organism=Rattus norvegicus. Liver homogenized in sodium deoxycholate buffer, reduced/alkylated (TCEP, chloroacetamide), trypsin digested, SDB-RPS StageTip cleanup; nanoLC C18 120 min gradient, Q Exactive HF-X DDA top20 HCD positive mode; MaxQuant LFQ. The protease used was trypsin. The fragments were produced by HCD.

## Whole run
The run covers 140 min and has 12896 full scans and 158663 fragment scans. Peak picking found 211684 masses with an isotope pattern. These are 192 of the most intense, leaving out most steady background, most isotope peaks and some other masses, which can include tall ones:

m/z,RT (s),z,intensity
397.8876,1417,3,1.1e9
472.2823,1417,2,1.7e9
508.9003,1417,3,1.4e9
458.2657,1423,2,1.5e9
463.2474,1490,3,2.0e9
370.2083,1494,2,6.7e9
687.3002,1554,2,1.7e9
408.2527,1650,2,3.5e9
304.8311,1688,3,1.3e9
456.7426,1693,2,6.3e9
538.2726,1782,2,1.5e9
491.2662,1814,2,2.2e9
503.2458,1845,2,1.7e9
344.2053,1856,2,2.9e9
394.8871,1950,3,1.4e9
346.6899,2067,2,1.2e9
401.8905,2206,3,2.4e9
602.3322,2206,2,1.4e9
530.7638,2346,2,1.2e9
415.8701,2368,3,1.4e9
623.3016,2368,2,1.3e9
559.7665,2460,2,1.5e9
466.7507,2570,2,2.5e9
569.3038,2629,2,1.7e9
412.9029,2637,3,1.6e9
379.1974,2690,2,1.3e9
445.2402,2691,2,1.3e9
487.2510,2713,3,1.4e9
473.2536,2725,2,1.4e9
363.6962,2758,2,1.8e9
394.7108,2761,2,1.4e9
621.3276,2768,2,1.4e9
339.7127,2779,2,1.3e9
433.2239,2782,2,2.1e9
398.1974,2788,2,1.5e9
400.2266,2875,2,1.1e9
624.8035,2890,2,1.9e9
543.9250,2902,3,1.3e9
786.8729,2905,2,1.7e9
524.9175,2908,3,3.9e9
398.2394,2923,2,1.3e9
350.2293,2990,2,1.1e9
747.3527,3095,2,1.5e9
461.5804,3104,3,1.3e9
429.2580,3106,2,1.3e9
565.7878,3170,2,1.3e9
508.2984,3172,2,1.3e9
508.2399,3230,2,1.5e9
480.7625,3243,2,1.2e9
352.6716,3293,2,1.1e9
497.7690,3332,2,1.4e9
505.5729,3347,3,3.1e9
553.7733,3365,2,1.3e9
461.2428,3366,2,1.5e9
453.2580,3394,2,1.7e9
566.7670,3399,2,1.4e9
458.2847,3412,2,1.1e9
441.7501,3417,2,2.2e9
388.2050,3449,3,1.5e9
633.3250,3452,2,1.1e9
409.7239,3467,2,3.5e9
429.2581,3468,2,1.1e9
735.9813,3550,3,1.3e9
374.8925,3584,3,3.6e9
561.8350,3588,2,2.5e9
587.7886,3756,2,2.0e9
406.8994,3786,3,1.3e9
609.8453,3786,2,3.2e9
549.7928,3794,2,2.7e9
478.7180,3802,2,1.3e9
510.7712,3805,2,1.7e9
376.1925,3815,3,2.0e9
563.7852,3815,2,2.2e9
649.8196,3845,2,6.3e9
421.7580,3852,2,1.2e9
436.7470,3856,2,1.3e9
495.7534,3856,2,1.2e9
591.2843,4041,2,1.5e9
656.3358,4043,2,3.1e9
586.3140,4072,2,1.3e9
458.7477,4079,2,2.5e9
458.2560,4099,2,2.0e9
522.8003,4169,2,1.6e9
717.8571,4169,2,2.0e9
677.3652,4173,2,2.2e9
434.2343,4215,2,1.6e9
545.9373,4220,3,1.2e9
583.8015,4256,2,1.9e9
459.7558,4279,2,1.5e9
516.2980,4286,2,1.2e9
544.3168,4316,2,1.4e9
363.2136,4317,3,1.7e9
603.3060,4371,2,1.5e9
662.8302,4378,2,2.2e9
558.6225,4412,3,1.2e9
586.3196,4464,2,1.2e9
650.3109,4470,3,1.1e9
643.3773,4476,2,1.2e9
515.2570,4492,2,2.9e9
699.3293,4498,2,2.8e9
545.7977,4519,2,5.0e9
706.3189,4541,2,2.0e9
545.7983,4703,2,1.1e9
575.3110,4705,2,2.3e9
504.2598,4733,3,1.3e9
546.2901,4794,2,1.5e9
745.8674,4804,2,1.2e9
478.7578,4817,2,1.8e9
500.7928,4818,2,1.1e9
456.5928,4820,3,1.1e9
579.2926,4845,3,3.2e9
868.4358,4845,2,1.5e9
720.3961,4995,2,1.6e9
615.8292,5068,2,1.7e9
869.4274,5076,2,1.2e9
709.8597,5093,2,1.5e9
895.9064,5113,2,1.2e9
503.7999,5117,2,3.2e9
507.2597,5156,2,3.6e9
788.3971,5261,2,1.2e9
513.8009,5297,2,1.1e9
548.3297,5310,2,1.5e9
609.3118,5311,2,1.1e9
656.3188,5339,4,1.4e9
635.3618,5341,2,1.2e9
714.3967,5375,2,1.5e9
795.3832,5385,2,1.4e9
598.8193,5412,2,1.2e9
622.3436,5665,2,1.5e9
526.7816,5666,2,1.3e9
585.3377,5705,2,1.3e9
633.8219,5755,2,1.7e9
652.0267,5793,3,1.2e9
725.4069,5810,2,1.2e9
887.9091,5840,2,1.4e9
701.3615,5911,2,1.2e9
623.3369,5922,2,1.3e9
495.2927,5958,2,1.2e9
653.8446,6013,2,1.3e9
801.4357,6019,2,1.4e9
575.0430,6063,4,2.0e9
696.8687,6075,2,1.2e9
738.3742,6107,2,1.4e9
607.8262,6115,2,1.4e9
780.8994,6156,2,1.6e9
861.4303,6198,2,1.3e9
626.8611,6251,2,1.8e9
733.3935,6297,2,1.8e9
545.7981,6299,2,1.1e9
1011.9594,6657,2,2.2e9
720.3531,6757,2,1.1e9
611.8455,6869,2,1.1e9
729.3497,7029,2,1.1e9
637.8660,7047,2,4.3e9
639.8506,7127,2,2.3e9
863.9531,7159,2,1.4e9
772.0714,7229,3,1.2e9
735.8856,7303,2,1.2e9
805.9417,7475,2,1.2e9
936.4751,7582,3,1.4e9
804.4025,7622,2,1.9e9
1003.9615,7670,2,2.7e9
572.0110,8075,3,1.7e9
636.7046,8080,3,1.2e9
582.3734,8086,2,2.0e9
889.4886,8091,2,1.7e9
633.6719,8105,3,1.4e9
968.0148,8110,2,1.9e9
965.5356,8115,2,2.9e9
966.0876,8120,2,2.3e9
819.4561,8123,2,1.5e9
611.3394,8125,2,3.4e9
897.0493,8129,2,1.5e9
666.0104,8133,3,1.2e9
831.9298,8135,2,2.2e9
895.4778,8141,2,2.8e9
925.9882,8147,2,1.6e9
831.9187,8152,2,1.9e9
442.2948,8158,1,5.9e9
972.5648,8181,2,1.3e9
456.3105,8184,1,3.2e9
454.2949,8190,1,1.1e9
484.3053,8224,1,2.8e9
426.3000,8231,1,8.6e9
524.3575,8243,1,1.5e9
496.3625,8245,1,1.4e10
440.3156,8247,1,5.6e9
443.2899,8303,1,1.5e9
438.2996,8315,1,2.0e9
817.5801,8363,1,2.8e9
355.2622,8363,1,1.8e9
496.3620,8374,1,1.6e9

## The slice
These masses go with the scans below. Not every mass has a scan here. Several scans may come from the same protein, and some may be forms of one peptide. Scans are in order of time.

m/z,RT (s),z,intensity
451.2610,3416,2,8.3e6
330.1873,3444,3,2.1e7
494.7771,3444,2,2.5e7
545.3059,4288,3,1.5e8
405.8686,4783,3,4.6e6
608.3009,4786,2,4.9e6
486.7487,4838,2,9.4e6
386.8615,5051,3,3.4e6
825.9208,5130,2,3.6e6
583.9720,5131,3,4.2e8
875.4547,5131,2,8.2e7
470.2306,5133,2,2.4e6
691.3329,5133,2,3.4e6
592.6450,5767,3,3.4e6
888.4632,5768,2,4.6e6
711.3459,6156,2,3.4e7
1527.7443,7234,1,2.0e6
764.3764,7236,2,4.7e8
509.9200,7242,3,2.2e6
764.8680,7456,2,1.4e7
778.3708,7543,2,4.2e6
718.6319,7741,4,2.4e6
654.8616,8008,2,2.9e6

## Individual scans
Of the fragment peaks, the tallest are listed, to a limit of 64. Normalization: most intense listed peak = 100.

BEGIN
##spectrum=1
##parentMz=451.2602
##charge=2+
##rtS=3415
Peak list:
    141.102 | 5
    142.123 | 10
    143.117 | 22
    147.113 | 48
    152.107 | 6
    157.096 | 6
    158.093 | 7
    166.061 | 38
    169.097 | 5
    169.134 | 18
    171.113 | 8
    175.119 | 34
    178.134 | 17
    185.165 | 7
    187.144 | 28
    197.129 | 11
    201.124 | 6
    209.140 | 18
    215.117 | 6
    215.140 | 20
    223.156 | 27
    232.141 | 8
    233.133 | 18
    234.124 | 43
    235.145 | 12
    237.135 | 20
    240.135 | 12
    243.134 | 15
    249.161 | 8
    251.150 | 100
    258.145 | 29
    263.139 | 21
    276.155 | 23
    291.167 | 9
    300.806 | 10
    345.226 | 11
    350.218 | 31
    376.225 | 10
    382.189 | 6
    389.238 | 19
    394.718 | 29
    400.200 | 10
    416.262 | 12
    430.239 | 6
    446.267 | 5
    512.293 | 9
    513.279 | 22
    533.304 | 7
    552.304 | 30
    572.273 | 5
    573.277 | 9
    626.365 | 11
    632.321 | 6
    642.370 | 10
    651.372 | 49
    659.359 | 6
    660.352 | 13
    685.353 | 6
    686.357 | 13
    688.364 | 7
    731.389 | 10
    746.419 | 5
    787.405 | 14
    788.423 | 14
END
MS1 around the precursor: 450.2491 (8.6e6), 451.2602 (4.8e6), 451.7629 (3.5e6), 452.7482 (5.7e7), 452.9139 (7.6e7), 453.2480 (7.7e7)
Top candidate: LHVYLEK [99%]
From: Enoyl-CoA delta isomerase 1, mitochondrial (Eci1, P23965)
Peak identities: y1 = 147.113, internal HV-CO = 209.140, internal LE-CO = 215.140, a2 = 223.156, internal VY-CO = 235.145, internal HV = 237.135, internal LE = 243.134, b2 = 251.150, y2-H2O = 258.145, internal VY = 263.139, y2 = 276.155, b3 = 350.218, internal VYL = 376.225, y3 = 389.238, y6(2+) = 394.718, internal HVY = 400.200, b4 = 513.279, y4 = 552.304, b5 = 626.365, y5 = 651.372, y6 = 788.423

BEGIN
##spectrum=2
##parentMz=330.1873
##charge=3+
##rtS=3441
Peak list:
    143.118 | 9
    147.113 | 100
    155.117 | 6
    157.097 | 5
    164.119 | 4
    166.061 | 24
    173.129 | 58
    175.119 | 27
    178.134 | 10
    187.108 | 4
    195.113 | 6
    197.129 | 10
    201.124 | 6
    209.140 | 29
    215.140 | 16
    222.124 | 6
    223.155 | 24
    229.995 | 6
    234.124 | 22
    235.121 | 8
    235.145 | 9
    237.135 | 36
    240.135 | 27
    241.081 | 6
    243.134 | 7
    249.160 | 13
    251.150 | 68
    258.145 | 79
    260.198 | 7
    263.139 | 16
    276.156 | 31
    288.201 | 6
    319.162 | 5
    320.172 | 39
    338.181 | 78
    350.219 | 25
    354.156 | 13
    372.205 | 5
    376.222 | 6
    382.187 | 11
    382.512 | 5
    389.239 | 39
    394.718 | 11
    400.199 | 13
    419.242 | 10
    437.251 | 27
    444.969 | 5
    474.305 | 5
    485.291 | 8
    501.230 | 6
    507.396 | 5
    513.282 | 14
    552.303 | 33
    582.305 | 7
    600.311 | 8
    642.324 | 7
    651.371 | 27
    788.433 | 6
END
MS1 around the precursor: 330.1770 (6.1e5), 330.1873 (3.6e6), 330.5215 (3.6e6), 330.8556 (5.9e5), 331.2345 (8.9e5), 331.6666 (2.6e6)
Against scan 1, this peptide measures about 87.03 Da heavier. The peaks in common include that scan's y1, y2, y3, y4, y5, y6 and y6(2+). Moved by the same mass: scan 1's b2 to 338.181 (b3 here), b3 to 437.251 (b4 here), b4 to 600.311 (b5 here).
Top candidate: SLHVYLEK [99%]
From: Enoyl-CoA delta isomerase 1, mitochondrial (Eci1, P23965)
Peak identities: y1 = 147.113, a2 = 173.129, b2 = 201.124, internal HV-CO = 209.140, internal LE-CO = 215.140, internal LH-CO = 223.155, internal VY-CO = 235.145, internal HV = 237.135, internal LE = 243.134, internal LH = 251.150, y2-H2O = 258.145, internal VY = 263.139, y2 = 276.156, b3-H2O = 320.172, b3 = 338.181, internal LHV = 350.219, internal VYL = 376.222, y3 = 389.239, y6(2+) = 394.718, internal HVY = 400.199, b4-H2O = 419.242, b4 = 437.251, internal LHVY = 513.282, y4 = 552.303, b5-H2O = 582.305, b5 = 600.311, y5 = 651.371, y6 = 788.433

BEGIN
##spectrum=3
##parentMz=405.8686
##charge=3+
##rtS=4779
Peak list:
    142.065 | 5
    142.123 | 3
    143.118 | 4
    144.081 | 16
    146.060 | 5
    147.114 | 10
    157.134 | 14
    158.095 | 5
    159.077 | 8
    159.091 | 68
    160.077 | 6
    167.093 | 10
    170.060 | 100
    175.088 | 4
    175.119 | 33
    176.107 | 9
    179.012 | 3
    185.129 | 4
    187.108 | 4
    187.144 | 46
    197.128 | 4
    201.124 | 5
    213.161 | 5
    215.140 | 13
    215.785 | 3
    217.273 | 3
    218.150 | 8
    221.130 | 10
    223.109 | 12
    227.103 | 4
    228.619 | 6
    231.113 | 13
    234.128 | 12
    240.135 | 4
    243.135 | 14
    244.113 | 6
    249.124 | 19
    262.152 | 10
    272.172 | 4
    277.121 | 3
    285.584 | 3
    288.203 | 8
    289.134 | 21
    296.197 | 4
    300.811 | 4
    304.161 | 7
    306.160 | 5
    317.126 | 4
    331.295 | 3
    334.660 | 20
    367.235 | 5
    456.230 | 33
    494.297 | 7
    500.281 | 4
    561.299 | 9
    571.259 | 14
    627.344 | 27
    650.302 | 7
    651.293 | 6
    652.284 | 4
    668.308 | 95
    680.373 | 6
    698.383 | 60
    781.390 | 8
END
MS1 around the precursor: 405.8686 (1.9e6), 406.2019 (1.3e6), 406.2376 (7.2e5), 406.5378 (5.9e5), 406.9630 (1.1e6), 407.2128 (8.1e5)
Top candidate: WFTIPDH[Carbamidomethyl]SR [90%]
From: Enoyl-CoA delta isomerase 1, mitochondrial (Eci1, P23965)
Peak identities: y1-NH3 = 158.095, imm(W) = 159.091, y1 = 175.119, y3(2+) = 228.619, y2 = 262.152, a2 = 306.160, y5(2+) = 334.660, y3 = 456.230, y4 = 571.259, y5-H2O = 650.302, y5-NH3 = 651.293, y5 = 668.308, y6 = 781.390

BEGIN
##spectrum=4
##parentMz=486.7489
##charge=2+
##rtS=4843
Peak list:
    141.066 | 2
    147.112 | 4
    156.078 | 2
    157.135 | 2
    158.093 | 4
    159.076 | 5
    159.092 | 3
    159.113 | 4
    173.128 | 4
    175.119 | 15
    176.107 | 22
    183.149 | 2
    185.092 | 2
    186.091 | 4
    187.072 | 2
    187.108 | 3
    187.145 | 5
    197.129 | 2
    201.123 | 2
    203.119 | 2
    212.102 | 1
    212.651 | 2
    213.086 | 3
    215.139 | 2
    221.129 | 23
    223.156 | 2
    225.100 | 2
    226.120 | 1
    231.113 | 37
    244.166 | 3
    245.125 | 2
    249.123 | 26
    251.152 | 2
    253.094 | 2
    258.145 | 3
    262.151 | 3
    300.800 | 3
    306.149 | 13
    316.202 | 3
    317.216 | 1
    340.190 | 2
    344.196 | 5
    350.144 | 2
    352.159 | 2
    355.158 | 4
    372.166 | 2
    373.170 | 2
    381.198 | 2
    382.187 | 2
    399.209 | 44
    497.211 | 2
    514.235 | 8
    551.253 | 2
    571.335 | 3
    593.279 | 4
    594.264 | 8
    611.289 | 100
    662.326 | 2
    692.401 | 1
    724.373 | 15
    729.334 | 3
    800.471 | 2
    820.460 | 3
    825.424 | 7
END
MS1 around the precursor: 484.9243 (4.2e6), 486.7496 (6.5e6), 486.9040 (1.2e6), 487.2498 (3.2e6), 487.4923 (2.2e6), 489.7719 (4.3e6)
Top candidate: FTIPDHSR [99%]
From: Enoyl-CoA delta isomerase 1, mitochondrial (Eci1, P23965)
Peak identities: y1-NH3 = 158.093, y1 = 175.119, internal PD-CO = 185.092, internal TI-CO = 187.145, internal TI-H2O = 197.129, internal PD = 213.086, internal TI = 215.139, a2 = 221.129, internal HS = 225.100, b2-H2O = 231.113, y2-NH3 = 245.125, b2 = 249.123, internal DH = 253.094, y2 = 262.151, y5(2+) = 306.149, b3-H2O = 344.196, internal PDH = 350.144, y3-H2O = 381.198, y3-NH3 = 382.187, y3 = 399.209, y4-NH3 = 497.211, y4 = 514.235, y5-H2O = 593.279, y5-NH3 = 594.264, y5 = 611.289, y6 = 724.373, y7 = 825.424

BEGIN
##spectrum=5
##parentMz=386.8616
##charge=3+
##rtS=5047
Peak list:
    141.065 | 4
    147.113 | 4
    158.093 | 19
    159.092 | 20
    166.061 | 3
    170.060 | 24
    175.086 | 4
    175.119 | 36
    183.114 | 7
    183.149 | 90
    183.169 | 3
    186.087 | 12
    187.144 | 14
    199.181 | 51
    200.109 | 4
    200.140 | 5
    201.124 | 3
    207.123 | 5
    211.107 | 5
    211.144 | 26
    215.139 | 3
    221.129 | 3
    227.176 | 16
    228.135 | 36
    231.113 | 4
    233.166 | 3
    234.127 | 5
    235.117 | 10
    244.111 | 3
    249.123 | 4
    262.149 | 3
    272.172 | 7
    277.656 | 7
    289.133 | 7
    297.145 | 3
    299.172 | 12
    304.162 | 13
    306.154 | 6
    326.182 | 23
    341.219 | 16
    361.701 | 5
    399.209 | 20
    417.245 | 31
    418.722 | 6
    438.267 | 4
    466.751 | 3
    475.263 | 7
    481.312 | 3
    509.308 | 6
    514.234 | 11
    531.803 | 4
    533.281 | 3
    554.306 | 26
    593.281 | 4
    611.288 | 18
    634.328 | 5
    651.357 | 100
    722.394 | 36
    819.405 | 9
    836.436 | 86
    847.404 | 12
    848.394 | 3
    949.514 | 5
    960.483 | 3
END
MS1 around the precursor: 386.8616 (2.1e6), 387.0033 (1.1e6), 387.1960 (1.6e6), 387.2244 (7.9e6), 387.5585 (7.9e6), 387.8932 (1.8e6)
Against scan 3, this peptide measures about 57.02 Da lighter. Recurring here: that scan's y1 and y2. Shifted by that mass, divided by the ion's charge: that scan's y3 to 399.209, y3(2+) to 200.109, y4 to 514.234, y5 to 611.288, y5(2+) to 306.154.
Top candidate: WFTIPDHSR [99%]
From: Enoyl-CoA delta isomerase 1, mitochondrial (Eci1, P23965)
Peak identities: y1-NH3 = 158.093, imm(W) = 159.092, y1 = 175.119, y3(2+) = 200.109, y2 = 262.149, y5-H2O(2+) = 297.145, y5(2+) = 306.154, y3 = 399.209, y4 = 514.234, y5-H2O = 593.281, y5 = 611.288

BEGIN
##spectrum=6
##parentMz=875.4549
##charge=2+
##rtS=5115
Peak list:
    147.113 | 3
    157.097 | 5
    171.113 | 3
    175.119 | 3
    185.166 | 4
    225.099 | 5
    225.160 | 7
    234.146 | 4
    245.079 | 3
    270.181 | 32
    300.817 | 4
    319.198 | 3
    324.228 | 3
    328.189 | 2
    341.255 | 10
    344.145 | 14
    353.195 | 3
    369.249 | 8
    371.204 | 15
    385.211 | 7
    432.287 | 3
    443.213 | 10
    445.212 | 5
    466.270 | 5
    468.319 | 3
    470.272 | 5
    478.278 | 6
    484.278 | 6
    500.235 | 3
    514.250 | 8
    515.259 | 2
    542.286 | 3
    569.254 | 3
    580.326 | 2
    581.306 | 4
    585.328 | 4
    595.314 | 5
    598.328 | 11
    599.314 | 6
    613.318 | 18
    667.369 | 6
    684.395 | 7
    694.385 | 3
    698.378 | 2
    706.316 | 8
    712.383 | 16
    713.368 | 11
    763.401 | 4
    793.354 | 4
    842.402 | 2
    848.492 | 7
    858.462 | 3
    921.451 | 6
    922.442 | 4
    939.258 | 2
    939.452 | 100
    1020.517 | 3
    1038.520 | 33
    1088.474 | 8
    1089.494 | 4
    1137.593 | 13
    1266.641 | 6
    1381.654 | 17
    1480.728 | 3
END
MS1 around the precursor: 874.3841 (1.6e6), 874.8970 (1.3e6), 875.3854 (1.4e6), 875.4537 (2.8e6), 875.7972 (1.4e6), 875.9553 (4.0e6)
Top candidate: VGLVDEVVPEDQVHSK [99%]
From: Enoyl-CoA delta isomerase 1, mitochondrial (Eci1, P23965)
Peak identities: y1 = 147.113, b2 = 157.097, internal GL = 171.113, internal HS = 225.099, y2 = 234.146, internal DE = 245.079, b3 = 270.181, internal LVD = 328.189, a4 = 341.255, internal VDE = 344.145, y3-H2O = 353.195, b4 = 369.249, y3 = 371.204, internal GLVD = 385.211, internal VDEV = 443.213, b5-H2O = 466.270, y4 = 470.272, b5 = 484.278, internal PEDQV = 569.254, y5-H2O = 580.326, y5-NH3 = 581.306, a6 = 585.328, b6-H2O = 595.314, y5 = 598.328, b6 = 613.318, a7 = 684.395, b7-H2O = 694.385, internal PEDQVH = 706.316, b7 = 712.383, y7 = 842.402, y8-H2O = 921.451, y8 = 939.452, y9-H2O = 1020.517, y9 = 1038.520, y10 = 1137.593, y11 = 1266.641, y12 = 1381.654, y13 = 1480.728

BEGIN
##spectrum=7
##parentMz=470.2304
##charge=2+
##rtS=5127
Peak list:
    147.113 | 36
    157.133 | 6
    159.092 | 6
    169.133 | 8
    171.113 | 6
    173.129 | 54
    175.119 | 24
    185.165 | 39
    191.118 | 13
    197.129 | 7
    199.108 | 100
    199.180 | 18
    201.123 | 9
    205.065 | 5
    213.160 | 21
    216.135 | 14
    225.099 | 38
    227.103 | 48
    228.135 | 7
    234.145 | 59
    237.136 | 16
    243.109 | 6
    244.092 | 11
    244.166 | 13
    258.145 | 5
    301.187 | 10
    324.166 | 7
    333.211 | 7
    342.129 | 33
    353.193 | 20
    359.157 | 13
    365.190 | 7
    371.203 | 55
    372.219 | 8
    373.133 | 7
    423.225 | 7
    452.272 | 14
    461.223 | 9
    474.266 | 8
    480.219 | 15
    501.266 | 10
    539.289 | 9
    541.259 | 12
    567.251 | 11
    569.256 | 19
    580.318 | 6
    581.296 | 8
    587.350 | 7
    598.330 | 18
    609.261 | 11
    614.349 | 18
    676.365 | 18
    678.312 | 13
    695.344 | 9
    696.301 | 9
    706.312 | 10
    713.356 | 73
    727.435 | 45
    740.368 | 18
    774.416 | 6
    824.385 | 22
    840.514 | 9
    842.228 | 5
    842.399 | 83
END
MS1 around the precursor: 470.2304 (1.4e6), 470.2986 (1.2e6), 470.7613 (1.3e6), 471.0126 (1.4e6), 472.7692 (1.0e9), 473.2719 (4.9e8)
Compared with scan 6, the neutral mass is about 810.45 Da lighter. The two peak together, so the shorter may have broken off the longer in the ion source. Shared peaks include scan 6's y1, y2, y3, y5 and y7.
Top candidate: PEDQVHSK [99%]
From: Enoyl-CoA delta isomerase 1, mitochondrial (Eci1, P23965)
Peak identities: y1 = 147.113, a2 = 199.108, y2-H2O = 216.135, internal HS = 225.099, b2 = 227.103, internal QV = 228.135, y2 = 234.145, internal VH = 237.136, internal DQ = 244.092, internal VHS = 324.166, b3 = 342.129, y3-H2O = 353.193, internal QVH = 365.190, y3 = 371.203, internal EDQ = 373.133, p-H2O(2+) = 461.223, internal DQVH = 480.219, a5 = 541.259, b5 = 569.256, y5-H2O = 580.318, y5 = 598.330, y6-H2O = 695.344, b6 = 706.312, y6 = 713.356, y7-H2O = 824.385, y7 = 842.399

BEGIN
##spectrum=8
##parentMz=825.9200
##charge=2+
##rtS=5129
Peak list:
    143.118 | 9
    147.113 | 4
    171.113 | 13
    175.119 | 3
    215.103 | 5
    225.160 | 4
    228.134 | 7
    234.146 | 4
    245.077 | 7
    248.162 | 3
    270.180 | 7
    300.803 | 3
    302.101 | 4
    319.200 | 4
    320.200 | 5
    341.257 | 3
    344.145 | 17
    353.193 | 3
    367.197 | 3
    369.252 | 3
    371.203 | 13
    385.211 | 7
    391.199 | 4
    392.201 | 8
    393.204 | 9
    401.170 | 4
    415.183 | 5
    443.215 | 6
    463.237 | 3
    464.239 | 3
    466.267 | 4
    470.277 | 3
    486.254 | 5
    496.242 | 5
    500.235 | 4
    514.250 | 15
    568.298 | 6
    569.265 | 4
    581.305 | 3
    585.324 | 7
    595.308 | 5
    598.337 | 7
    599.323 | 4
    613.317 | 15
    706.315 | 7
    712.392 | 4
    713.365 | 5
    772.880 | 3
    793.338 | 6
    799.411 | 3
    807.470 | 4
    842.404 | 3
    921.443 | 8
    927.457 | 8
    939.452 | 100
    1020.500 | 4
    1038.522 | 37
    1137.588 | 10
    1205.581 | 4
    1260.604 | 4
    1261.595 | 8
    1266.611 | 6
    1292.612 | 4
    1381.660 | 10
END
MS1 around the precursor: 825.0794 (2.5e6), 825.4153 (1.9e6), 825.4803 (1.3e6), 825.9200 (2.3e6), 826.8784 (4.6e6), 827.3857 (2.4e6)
Against scan 6, this peptide measures about 99.07 Da lighter. The two peak together, so the shorter may have broken off the longer in the ion source. The peaks in common include that scan's y3, y4, y5, y7, y8, y9, y10 and y12. Shifted by that mass: that scan's b3 to 171.113 (b2 here), b4 to 270.180 (b3 here), b5 to 385.211 (b4 here), b6 to 514.250 (b5 here), b7 to 613.317 (b6 here).
Top candidate: GLVDEVVPEDQVHSK [99%]
From: Enoyl-CoA delta isomerase 1, mitochondrial (Eci1, P23965)
Peak identities: a2 = 143.118, y1 = 147.113, b2 = 171.113, internal VD = 215.103, internal QV = 228.134, y2 = 234.146, internal DE = 245.077, b3 = 270.180, internal VDE = 344.145, y3-H2O = 353.193, b4-H2O = 367.197, y3 = 371.203, b4 = 385.211, internal VDEV = 443.215, y4 = 470.277, a5 = 486.254, b5-H2O = 496.242, b5 = 514.250, y5-NH3 = 581.305, a6 = 585.324, b6-H2O = 595.308, y5 = 598.337, b6 = 613.317, internal PEDQVH = 706.315, b7 = 712.392, y6 = 713.365, y7 = 842.404, y8-H2O = 921.443, y8 = 939.452, y9-H2O = 1020.500, y9 = 1038.522, y10 = 1137.588, y11 = 1266.611, y12 = 1381.660

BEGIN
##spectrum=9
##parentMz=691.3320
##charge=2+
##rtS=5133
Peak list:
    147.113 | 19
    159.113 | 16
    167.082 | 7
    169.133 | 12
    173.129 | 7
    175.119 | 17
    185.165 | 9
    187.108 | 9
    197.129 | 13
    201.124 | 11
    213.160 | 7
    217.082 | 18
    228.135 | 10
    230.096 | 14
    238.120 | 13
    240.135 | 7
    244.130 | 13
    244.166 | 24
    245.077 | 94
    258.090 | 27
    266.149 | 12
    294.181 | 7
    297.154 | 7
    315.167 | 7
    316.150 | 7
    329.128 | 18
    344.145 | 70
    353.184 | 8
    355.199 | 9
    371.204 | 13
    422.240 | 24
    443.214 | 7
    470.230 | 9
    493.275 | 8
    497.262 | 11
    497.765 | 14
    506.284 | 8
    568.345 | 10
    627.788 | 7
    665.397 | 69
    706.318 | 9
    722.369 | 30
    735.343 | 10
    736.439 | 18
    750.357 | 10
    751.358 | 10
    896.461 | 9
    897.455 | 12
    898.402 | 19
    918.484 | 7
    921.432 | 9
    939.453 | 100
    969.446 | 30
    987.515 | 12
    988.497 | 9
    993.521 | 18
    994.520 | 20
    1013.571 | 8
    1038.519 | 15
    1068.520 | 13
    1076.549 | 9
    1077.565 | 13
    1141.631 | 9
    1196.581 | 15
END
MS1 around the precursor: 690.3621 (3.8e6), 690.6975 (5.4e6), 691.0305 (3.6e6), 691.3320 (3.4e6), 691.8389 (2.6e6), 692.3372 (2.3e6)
Relative to scan 8, this peptide measures about 269.18 Da lighter. Recurring here: scan 8's y1, y3, y8 and y9. Shifted by that mass: scan 8's b5 to 245.077 (b2 here), b6 to 344.145 (b3 here), b7 to 443.214 (b4 here).
Top candidate: DEVVPEDQVHSK [70%]; alternatively another sequence or form [30%]
From: Enoyl-CoA delta isomerase 1, mitochondrial (Eci1, P23965), if the peptide is right
Peak identities: y1 = 147.113, a2 = 217.082, b2 = 245.077, a3 = 316.150, b3 = 344.145, y3 = 371.204, b4 = 443.214, y8(2+) = 470.230, internal PEDQVH = 706.318, y8 = 939.453, y9 = 1038.519

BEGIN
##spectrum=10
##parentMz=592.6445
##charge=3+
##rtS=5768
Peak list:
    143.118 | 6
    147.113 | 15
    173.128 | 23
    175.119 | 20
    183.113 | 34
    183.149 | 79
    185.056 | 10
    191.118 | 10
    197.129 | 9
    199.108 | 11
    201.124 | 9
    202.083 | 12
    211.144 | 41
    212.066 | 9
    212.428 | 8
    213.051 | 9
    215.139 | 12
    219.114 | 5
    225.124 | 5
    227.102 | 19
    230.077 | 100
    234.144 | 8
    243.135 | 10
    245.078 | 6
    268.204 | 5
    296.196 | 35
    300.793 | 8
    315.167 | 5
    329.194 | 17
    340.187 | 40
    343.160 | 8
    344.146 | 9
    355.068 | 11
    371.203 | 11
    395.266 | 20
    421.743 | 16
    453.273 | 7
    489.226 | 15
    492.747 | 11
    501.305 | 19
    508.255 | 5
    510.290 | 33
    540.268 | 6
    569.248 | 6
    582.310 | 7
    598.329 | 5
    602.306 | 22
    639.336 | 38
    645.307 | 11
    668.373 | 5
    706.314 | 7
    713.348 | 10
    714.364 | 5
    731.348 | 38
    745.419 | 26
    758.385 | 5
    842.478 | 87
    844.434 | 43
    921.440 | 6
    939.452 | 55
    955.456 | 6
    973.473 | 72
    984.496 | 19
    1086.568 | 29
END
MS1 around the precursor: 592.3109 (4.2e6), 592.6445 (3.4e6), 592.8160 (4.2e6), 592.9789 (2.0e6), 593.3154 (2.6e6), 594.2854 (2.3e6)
Relative to scan 6, the neutral mass is about 26.02 Da heavier. Shared peaks include scan 6's y1, y2, y3, y5 and y8. Moved by the same mass: scan 6's b2 to 183.113, b3 to 296.196, b4 to 395.266, b5 to 510.290, b6 to 639.336.
Top candidate: [Delta:H(2)C(2)]-VGLVDEVVPEDQVHSK [90%]
From: Enoyl-CoA delta isomerase 1, mitochondrial (Eci1, P23965)
Peak identities: y1 = 147.113, b2 = 183.113, y2 = 234.144, a3 = 268.204, b3 = 296.196, internal DQV = 343.160, internal VDE = 344.146, y3 = 371.203, b4 = 395.266, b5 = 510.290, y5 = 598.329, b6 = 639.336, internal PEDQVH = 706.314, y6 = 713.348, y8-H2O = 921.440, y8 = 939.452

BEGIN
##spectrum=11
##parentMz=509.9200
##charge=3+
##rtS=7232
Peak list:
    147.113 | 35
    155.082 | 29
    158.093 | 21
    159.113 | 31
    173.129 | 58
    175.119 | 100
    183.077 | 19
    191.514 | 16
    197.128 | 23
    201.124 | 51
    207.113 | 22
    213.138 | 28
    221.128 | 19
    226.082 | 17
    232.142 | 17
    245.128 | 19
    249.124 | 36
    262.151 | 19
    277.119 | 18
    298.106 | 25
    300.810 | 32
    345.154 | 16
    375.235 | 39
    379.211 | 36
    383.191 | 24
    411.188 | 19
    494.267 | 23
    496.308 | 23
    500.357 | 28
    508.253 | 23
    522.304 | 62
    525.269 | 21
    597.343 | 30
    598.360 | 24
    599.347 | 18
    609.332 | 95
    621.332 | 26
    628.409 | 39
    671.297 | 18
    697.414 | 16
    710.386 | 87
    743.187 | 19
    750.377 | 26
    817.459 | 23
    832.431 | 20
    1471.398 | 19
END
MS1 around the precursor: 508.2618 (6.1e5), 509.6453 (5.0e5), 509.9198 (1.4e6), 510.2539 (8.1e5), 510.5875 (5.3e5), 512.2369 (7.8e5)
Top candidate: EADIQNFTSFISR [99%]
From: Enoyl-CoA delta isomerase 1, mitochondrial (Eci1, P23965)
Peak identities: y1-NH3 = 158.093, y1 = 175.119, b2-H2O = 183.077, y2-NH3 = 245.128, y2 = 262.151, b3-H2O = 298.106, y3 = 375.235, b4-H2O = 411.188, y4 = 522.304, y5 = 609.332, b6 = 671.297, y6 = 710.386
Probably mixed in: HSTQIHSPVAIIELEFGR, 4+, precursor 509.27. Ions: y2 = 232.142, y3 = 379.211, y4 = 508.253, y5 = 621.332, y6 = 750.377

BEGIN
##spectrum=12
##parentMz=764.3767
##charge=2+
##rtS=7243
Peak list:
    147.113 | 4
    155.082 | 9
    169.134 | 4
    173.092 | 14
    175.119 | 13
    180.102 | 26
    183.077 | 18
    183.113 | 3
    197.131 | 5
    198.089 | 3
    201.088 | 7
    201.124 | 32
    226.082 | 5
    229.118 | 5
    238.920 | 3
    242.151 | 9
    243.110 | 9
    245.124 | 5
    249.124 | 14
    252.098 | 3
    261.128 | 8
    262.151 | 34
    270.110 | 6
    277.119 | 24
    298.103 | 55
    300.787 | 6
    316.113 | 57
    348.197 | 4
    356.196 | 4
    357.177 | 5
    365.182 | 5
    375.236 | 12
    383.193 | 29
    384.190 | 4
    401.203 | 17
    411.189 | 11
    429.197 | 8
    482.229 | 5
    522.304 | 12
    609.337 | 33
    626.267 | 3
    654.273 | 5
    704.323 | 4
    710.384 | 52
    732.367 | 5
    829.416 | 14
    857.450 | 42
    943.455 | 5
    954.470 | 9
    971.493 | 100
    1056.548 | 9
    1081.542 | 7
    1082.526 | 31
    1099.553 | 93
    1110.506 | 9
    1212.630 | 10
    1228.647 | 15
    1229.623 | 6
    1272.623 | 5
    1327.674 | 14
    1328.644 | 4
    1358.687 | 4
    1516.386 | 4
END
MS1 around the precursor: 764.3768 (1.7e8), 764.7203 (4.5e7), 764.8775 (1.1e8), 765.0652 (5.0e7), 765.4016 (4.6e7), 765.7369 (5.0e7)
The same neutral mass as scan 11, at another charge and at about the same time. Shared peaks include scan 11's y1, y2, y3, y4, y5 and y6.
Top candidate: EADIQNFTSFISR [99%]
From: Enoyl-CoA delta isomerase 1, mitochondrial (Eci1, P23965)
Peak identities: a2 = 173.092, y1 = 175.119, b2-H2O = 183.077, internal IS-H2O = 183.113, b2 = 201.088, internal IS = 201.124, internal DI = 229.118, internal IQ = 242.151, internal QN = 243.110, y2-NH3 = 245.124, internal FT = 249.124, y2 = 262.151, b3-H2O = 298.103, b3 = 316.113, internal IQN = 356.196, internal DIQ = 357.177, y3 = 375.236, a4 = 401.203, b4-H2O = 411.189, b4 = 429.197, y4 = 522.304, y5 = 609.337, b6-NH3 = 654.273, y6 = 710.384, y7 = 857.450, y8-NH3 = 954.470, y8 = 971.493, y9-H2O = 1081.542, y9-NH3 = 1082.526, y9 = 1099.553, y10 = 1212.630, y11 = 1327.674

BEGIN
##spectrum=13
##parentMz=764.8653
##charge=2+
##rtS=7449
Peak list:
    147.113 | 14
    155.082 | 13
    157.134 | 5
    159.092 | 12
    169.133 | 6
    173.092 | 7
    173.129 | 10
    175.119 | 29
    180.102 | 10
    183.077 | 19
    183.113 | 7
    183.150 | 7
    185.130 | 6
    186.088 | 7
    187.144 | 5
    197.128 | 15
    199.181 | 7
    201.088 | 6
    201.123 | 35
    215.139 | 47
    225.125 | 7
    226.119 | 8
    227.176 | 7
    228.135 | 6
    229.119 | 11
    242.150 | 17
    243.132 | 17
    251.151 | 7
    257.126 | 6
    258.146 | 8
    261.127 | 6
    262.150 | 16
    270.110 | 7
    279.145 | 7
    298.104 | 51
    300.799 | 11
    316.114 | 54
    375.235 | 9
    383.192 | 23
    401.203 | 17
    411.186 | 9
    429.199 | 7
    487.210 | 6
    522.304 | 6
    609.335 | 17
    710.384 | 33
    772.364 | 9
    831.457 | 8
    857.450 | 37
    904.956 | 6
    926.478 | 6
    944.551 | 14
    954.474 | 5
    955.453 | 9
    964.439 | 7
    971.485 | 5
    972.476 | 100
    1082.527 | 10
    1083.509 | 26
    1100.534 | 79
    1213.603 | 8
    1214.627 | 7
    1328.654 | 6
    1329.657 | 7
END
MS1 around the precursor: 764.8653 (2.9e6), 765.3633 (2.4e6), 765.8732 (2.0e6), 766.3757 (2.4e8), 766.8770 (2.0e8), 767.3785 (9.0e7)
Against scan 12, the neutral mass is about 0.98 Da heavier. The peaks in common include scan 12's b4, y1, y2, y3, y4, y5, y6 and y7. Shifted by that mass: that scan's y8 to 972.476, y9 to 1100.534, y11 to 1328.654.
Top candidate: EADIQN[Deamidated]FTSFISR [99%]
From: Enoyl-CoA delta isomerase 1, mitochondrial (Eci1, P23965)
Peak identities: a2 = 173.092, internal IS-CO = 173.129, y1 = 175.119, b2-H2O = 183.077, internal IS-H2O = 183.113, b2 = 201.088, internal IS = 201.123, internal DI = 229.119, internal IQ = 242.150, y2 = 262.150, b3-H2O = 298.104, b3 = 316.114, y3 = 375.235, a4 = 401.203, b4-H2O = 411.186, b4 = 429.199, y4 = 522.304, y5 = 609.335, y6 = 710.384, y7 = 857.450, y8-H2O = 954.474, y8-NH3 = 955.453, y8 = 972.476, y9-H2O = 1082.527, y9-NH3 = 1083.509, y9 = 1100.534, y11 = 1328.654, y11 13C = 1329.657

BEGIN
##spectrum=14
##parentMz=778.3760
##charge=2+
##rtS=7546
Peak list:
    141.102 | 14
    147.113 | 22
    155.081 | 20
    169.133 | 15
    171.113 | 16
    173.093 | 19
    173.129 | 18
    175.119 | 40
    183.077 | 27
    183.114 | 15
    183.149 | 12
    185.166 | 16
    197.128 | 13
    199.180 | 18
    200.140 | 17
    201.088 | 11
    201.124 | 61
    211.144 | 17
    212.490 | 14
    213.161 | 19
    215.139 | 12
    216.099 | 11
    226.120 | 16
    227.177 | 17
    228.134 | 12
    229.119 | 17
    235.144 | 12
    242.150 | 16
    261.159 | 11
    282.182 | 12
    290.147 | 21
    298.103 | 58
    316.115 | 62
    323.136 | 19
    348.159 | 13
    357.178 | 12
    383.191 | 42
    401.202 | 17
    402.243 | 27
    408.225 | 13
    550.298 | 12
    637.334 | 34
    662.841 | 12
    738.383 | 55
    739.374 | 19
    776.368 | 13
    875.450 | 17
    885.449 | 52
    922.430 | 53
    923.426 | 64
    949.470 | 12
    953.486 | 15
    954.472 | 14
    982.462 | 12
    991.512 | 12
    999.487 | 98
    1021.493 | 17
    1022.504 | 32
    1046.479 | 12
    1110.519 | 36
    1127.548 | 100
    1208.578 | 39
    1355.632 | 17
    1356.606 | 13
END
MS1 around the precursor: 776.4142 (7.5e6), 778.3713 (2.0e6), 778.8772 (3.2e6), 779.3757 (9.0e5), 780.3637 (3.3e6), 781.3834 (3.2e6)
Against scan 12, this peptide measures about 28.00 Da heavier. Shared peaks include scan 12's b2, b3 and y1. Shifted by that mass: scan 12's y2 to 290.147, y4 to 550.298, y5 to 637.334, y6 to 738.383, y7 to 885.449.
Top candidate: EADIQNFTSFIS[Formyl]R [90%]
From: Enoyl-CoA delta isomerase 1, mitochondrial (Eci1, P23965)
Peak identities: a2 = 173.093, y1 = 175.119, b2-H2O = 183.077, b2 = 201.088, internal DI-CO = 201.124, internal DI = 229.119, internal IQ = 242.150, internal FI = 261.159, y2 = 290.147, b3-H2O = 298.103, b3 = 316.115, internal DIQ = 357.178, y4 = 550.298, y5 = 637.334, y6 = 738.383, y7 = 885.449, y8-NH3 = 982.462, y8 = 999.487, y9-NH3 = 1110.519, y9 = 1127.548

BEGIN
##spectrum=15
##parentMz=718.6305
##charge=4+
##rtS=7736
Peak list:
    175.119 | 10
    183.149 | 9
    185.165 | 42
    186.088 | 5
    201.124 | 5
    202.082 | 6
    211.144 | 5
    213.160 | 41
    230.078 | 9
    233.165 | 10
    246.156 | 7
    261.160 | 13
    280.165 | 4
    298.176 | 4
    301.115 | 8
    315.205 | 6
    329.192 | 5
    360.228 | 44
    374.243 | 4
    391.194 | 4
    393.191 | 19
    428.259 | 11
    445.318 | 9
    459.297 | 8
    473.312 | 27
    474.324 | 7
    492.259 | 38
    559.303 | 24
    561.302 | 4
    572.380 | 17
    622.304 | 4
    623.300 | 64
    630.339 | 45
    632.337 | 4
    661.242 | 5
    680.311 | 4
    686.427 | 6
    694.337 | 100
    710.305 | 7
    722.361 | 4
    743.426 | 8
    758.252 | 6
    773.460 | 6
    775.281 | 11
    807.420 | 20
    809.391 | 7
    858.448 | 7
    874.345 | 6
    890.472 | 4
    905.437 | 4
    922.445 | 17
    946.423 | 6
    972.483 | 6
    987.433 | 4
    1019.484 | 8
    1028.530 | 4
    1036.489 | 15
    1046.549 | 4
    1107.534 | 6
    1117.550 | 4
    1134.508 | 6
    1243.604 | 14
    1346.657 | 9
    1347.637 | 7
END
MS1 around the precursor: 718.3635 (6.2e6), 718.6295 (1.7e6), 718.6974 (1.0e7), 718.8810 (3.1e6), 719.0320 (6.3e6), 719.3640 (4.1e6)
Top candidate: GLDHKEPILQSPISLPSLHVFGDTDR [90%]
From: Esterase OVCA2 (Ovca2, A6HGP6)
Peak identities: y1 = 175.119, y3 = 391.194, y11(2+) = 622.304, y6 = 710.305, y13(2+) = 722.361, y7 = 809.391, b8 = 890.472, y8 = 946.423, y11 = 1243.604
Probably mixed in: VIFLVNSGSEANDLAMVM[Oxidation]AR, 3+, precursor 718.37. Ions: b2 = 213.160, y2 = 246.156, b3 = 360.228, y3 = 393.191, b4 = 473.312, y4 = 492.259, b5 = 572.380, y5 = 623.300, b6 = 686.427, y6 = 694.337, y7 = 807.420, y8 = 922.445, y9 = 1036.489, b10 = 1046.549, y10 = 1107.534, b13 = 1346.657

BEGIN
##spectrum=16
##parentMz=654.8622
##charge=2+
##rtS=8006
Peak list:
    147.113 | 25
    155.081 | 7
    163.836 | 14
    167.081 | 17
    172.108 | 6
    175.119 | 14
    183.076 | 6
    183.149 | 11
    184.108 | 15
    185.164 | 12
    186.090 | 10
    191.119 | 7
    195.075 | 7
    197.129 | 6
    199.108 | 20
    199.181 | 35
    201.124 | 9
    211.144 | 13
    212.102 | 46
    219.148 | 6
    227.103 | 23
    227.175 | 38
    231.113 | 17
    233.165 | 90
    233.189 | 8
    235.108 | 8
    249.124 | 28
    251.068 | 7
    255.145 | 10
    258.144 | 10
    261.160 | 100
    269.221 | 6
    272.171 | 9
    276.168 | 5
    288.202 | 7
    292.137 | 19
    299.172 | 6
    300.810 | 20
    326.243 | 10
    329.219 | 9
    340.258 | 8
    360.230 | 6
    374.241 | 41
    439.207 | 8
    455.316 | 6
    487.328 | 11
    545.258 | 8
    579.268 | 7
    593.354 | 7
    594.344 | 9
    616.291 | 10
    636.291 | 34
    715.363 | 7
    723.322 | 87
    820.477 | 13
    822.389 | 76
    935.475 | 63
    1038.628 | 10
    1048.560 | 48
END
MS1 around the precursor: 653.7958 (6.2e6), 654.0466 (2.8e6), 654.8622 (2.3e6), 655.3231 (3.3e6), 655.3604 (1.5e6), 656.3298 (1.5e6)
Top candidate: FIILVSGFC[Carbamidomethyl]PR [99%]
From: Esterase OVCA2 (Ovca2, A6HGP6)
Peak identities: y1 = 175.119, internal II-CO = 199.181, internal II = 227.175, a2 = 233.165, y2-NH3 = 255.145, b2 = 261.160, y2 = 272.171, internal ILV = 326.243, internal IIL = 340.258, b3 = 374.241, b4 = 487.328, y4 = 579.268, y5 = 636.291, y6 = 723.322, y7 = 822.389, y8 = 935.475, y9 = 1048.560

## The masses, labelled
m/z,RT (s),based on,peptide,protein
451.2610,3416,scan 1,LHVYLEK,Eci1
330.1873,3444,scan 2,SLHVYLEK,Eci1
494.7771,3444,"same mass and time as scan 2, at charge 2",SLHVYLEK,Eci1
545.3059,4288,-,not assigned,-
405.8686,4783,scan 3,WFTIPDH[Carbamidomethyl]SR,Eci1
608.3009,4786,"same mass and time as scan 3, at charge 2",WFTIPDH[Carbamidomethyl]SR,Eci1
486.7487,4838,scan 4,FTIPDHSR,Eci1
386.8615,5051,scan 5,WFTIPDHSR,Eci1
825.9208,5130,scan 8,GLVDEVVPEDQVHSK,Eci1
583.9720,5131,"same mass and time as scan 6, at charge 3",VGLVDEVVPEDQVHSK,Eci1
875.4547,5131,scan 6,VGLVDEVVPEDQVHSK,Eci1
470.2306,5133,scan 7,PEDQVHSK,Eci1
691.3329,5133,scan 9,DEVVPEDQVHSK (uncertain),"Eci1, if the peptide is right"
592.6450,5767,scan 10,[Delta:H(2)C(2)]-VGLVDEVVPEDQVHSK,Eci1
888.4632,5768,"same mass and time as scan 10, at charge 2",[Delta:H(2)C(2)]-VGLVDEVVPEDQVHSK,Eci1
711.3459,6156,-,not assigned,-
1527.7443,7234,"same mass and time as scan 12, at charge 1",EADIQNFTSFISR,Eci1
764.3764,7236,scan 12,EADIQNFTSFISR,Eci1
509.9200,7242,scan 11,EADIQNFTSFISR,Eci1
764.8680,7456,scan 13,EADIQN[Deamidated]FTSFISR,Eci1
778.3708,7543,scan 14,EADIQNFTSFIS[Formyl]R,Eci1
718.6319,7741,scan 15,GLDHKEPILQSPISLPSLHVFGDTDR,Ovca2
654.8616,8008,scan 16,FIILVSGFC[Carbamidomethyl]PR,Ovca2

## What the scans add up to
- Scans 1, 2, 3, 4, 5, 6, 7, 8, 10, 11, 12, 13 and 14: 8 peptides of Enoyl-CoA delta isomerase 1, mitochondrial (Eci1, P23965). These scans cover residues 207-222, 230-238, 258-270 and 276-283 of its 289 residues. Scan 9 may belong here too.
- Scans 15 and 16: 2 peptides of Esterase OVCA2 (Ovca2, A6HGP6). These scans cover residues 144-180 of its 227 residues.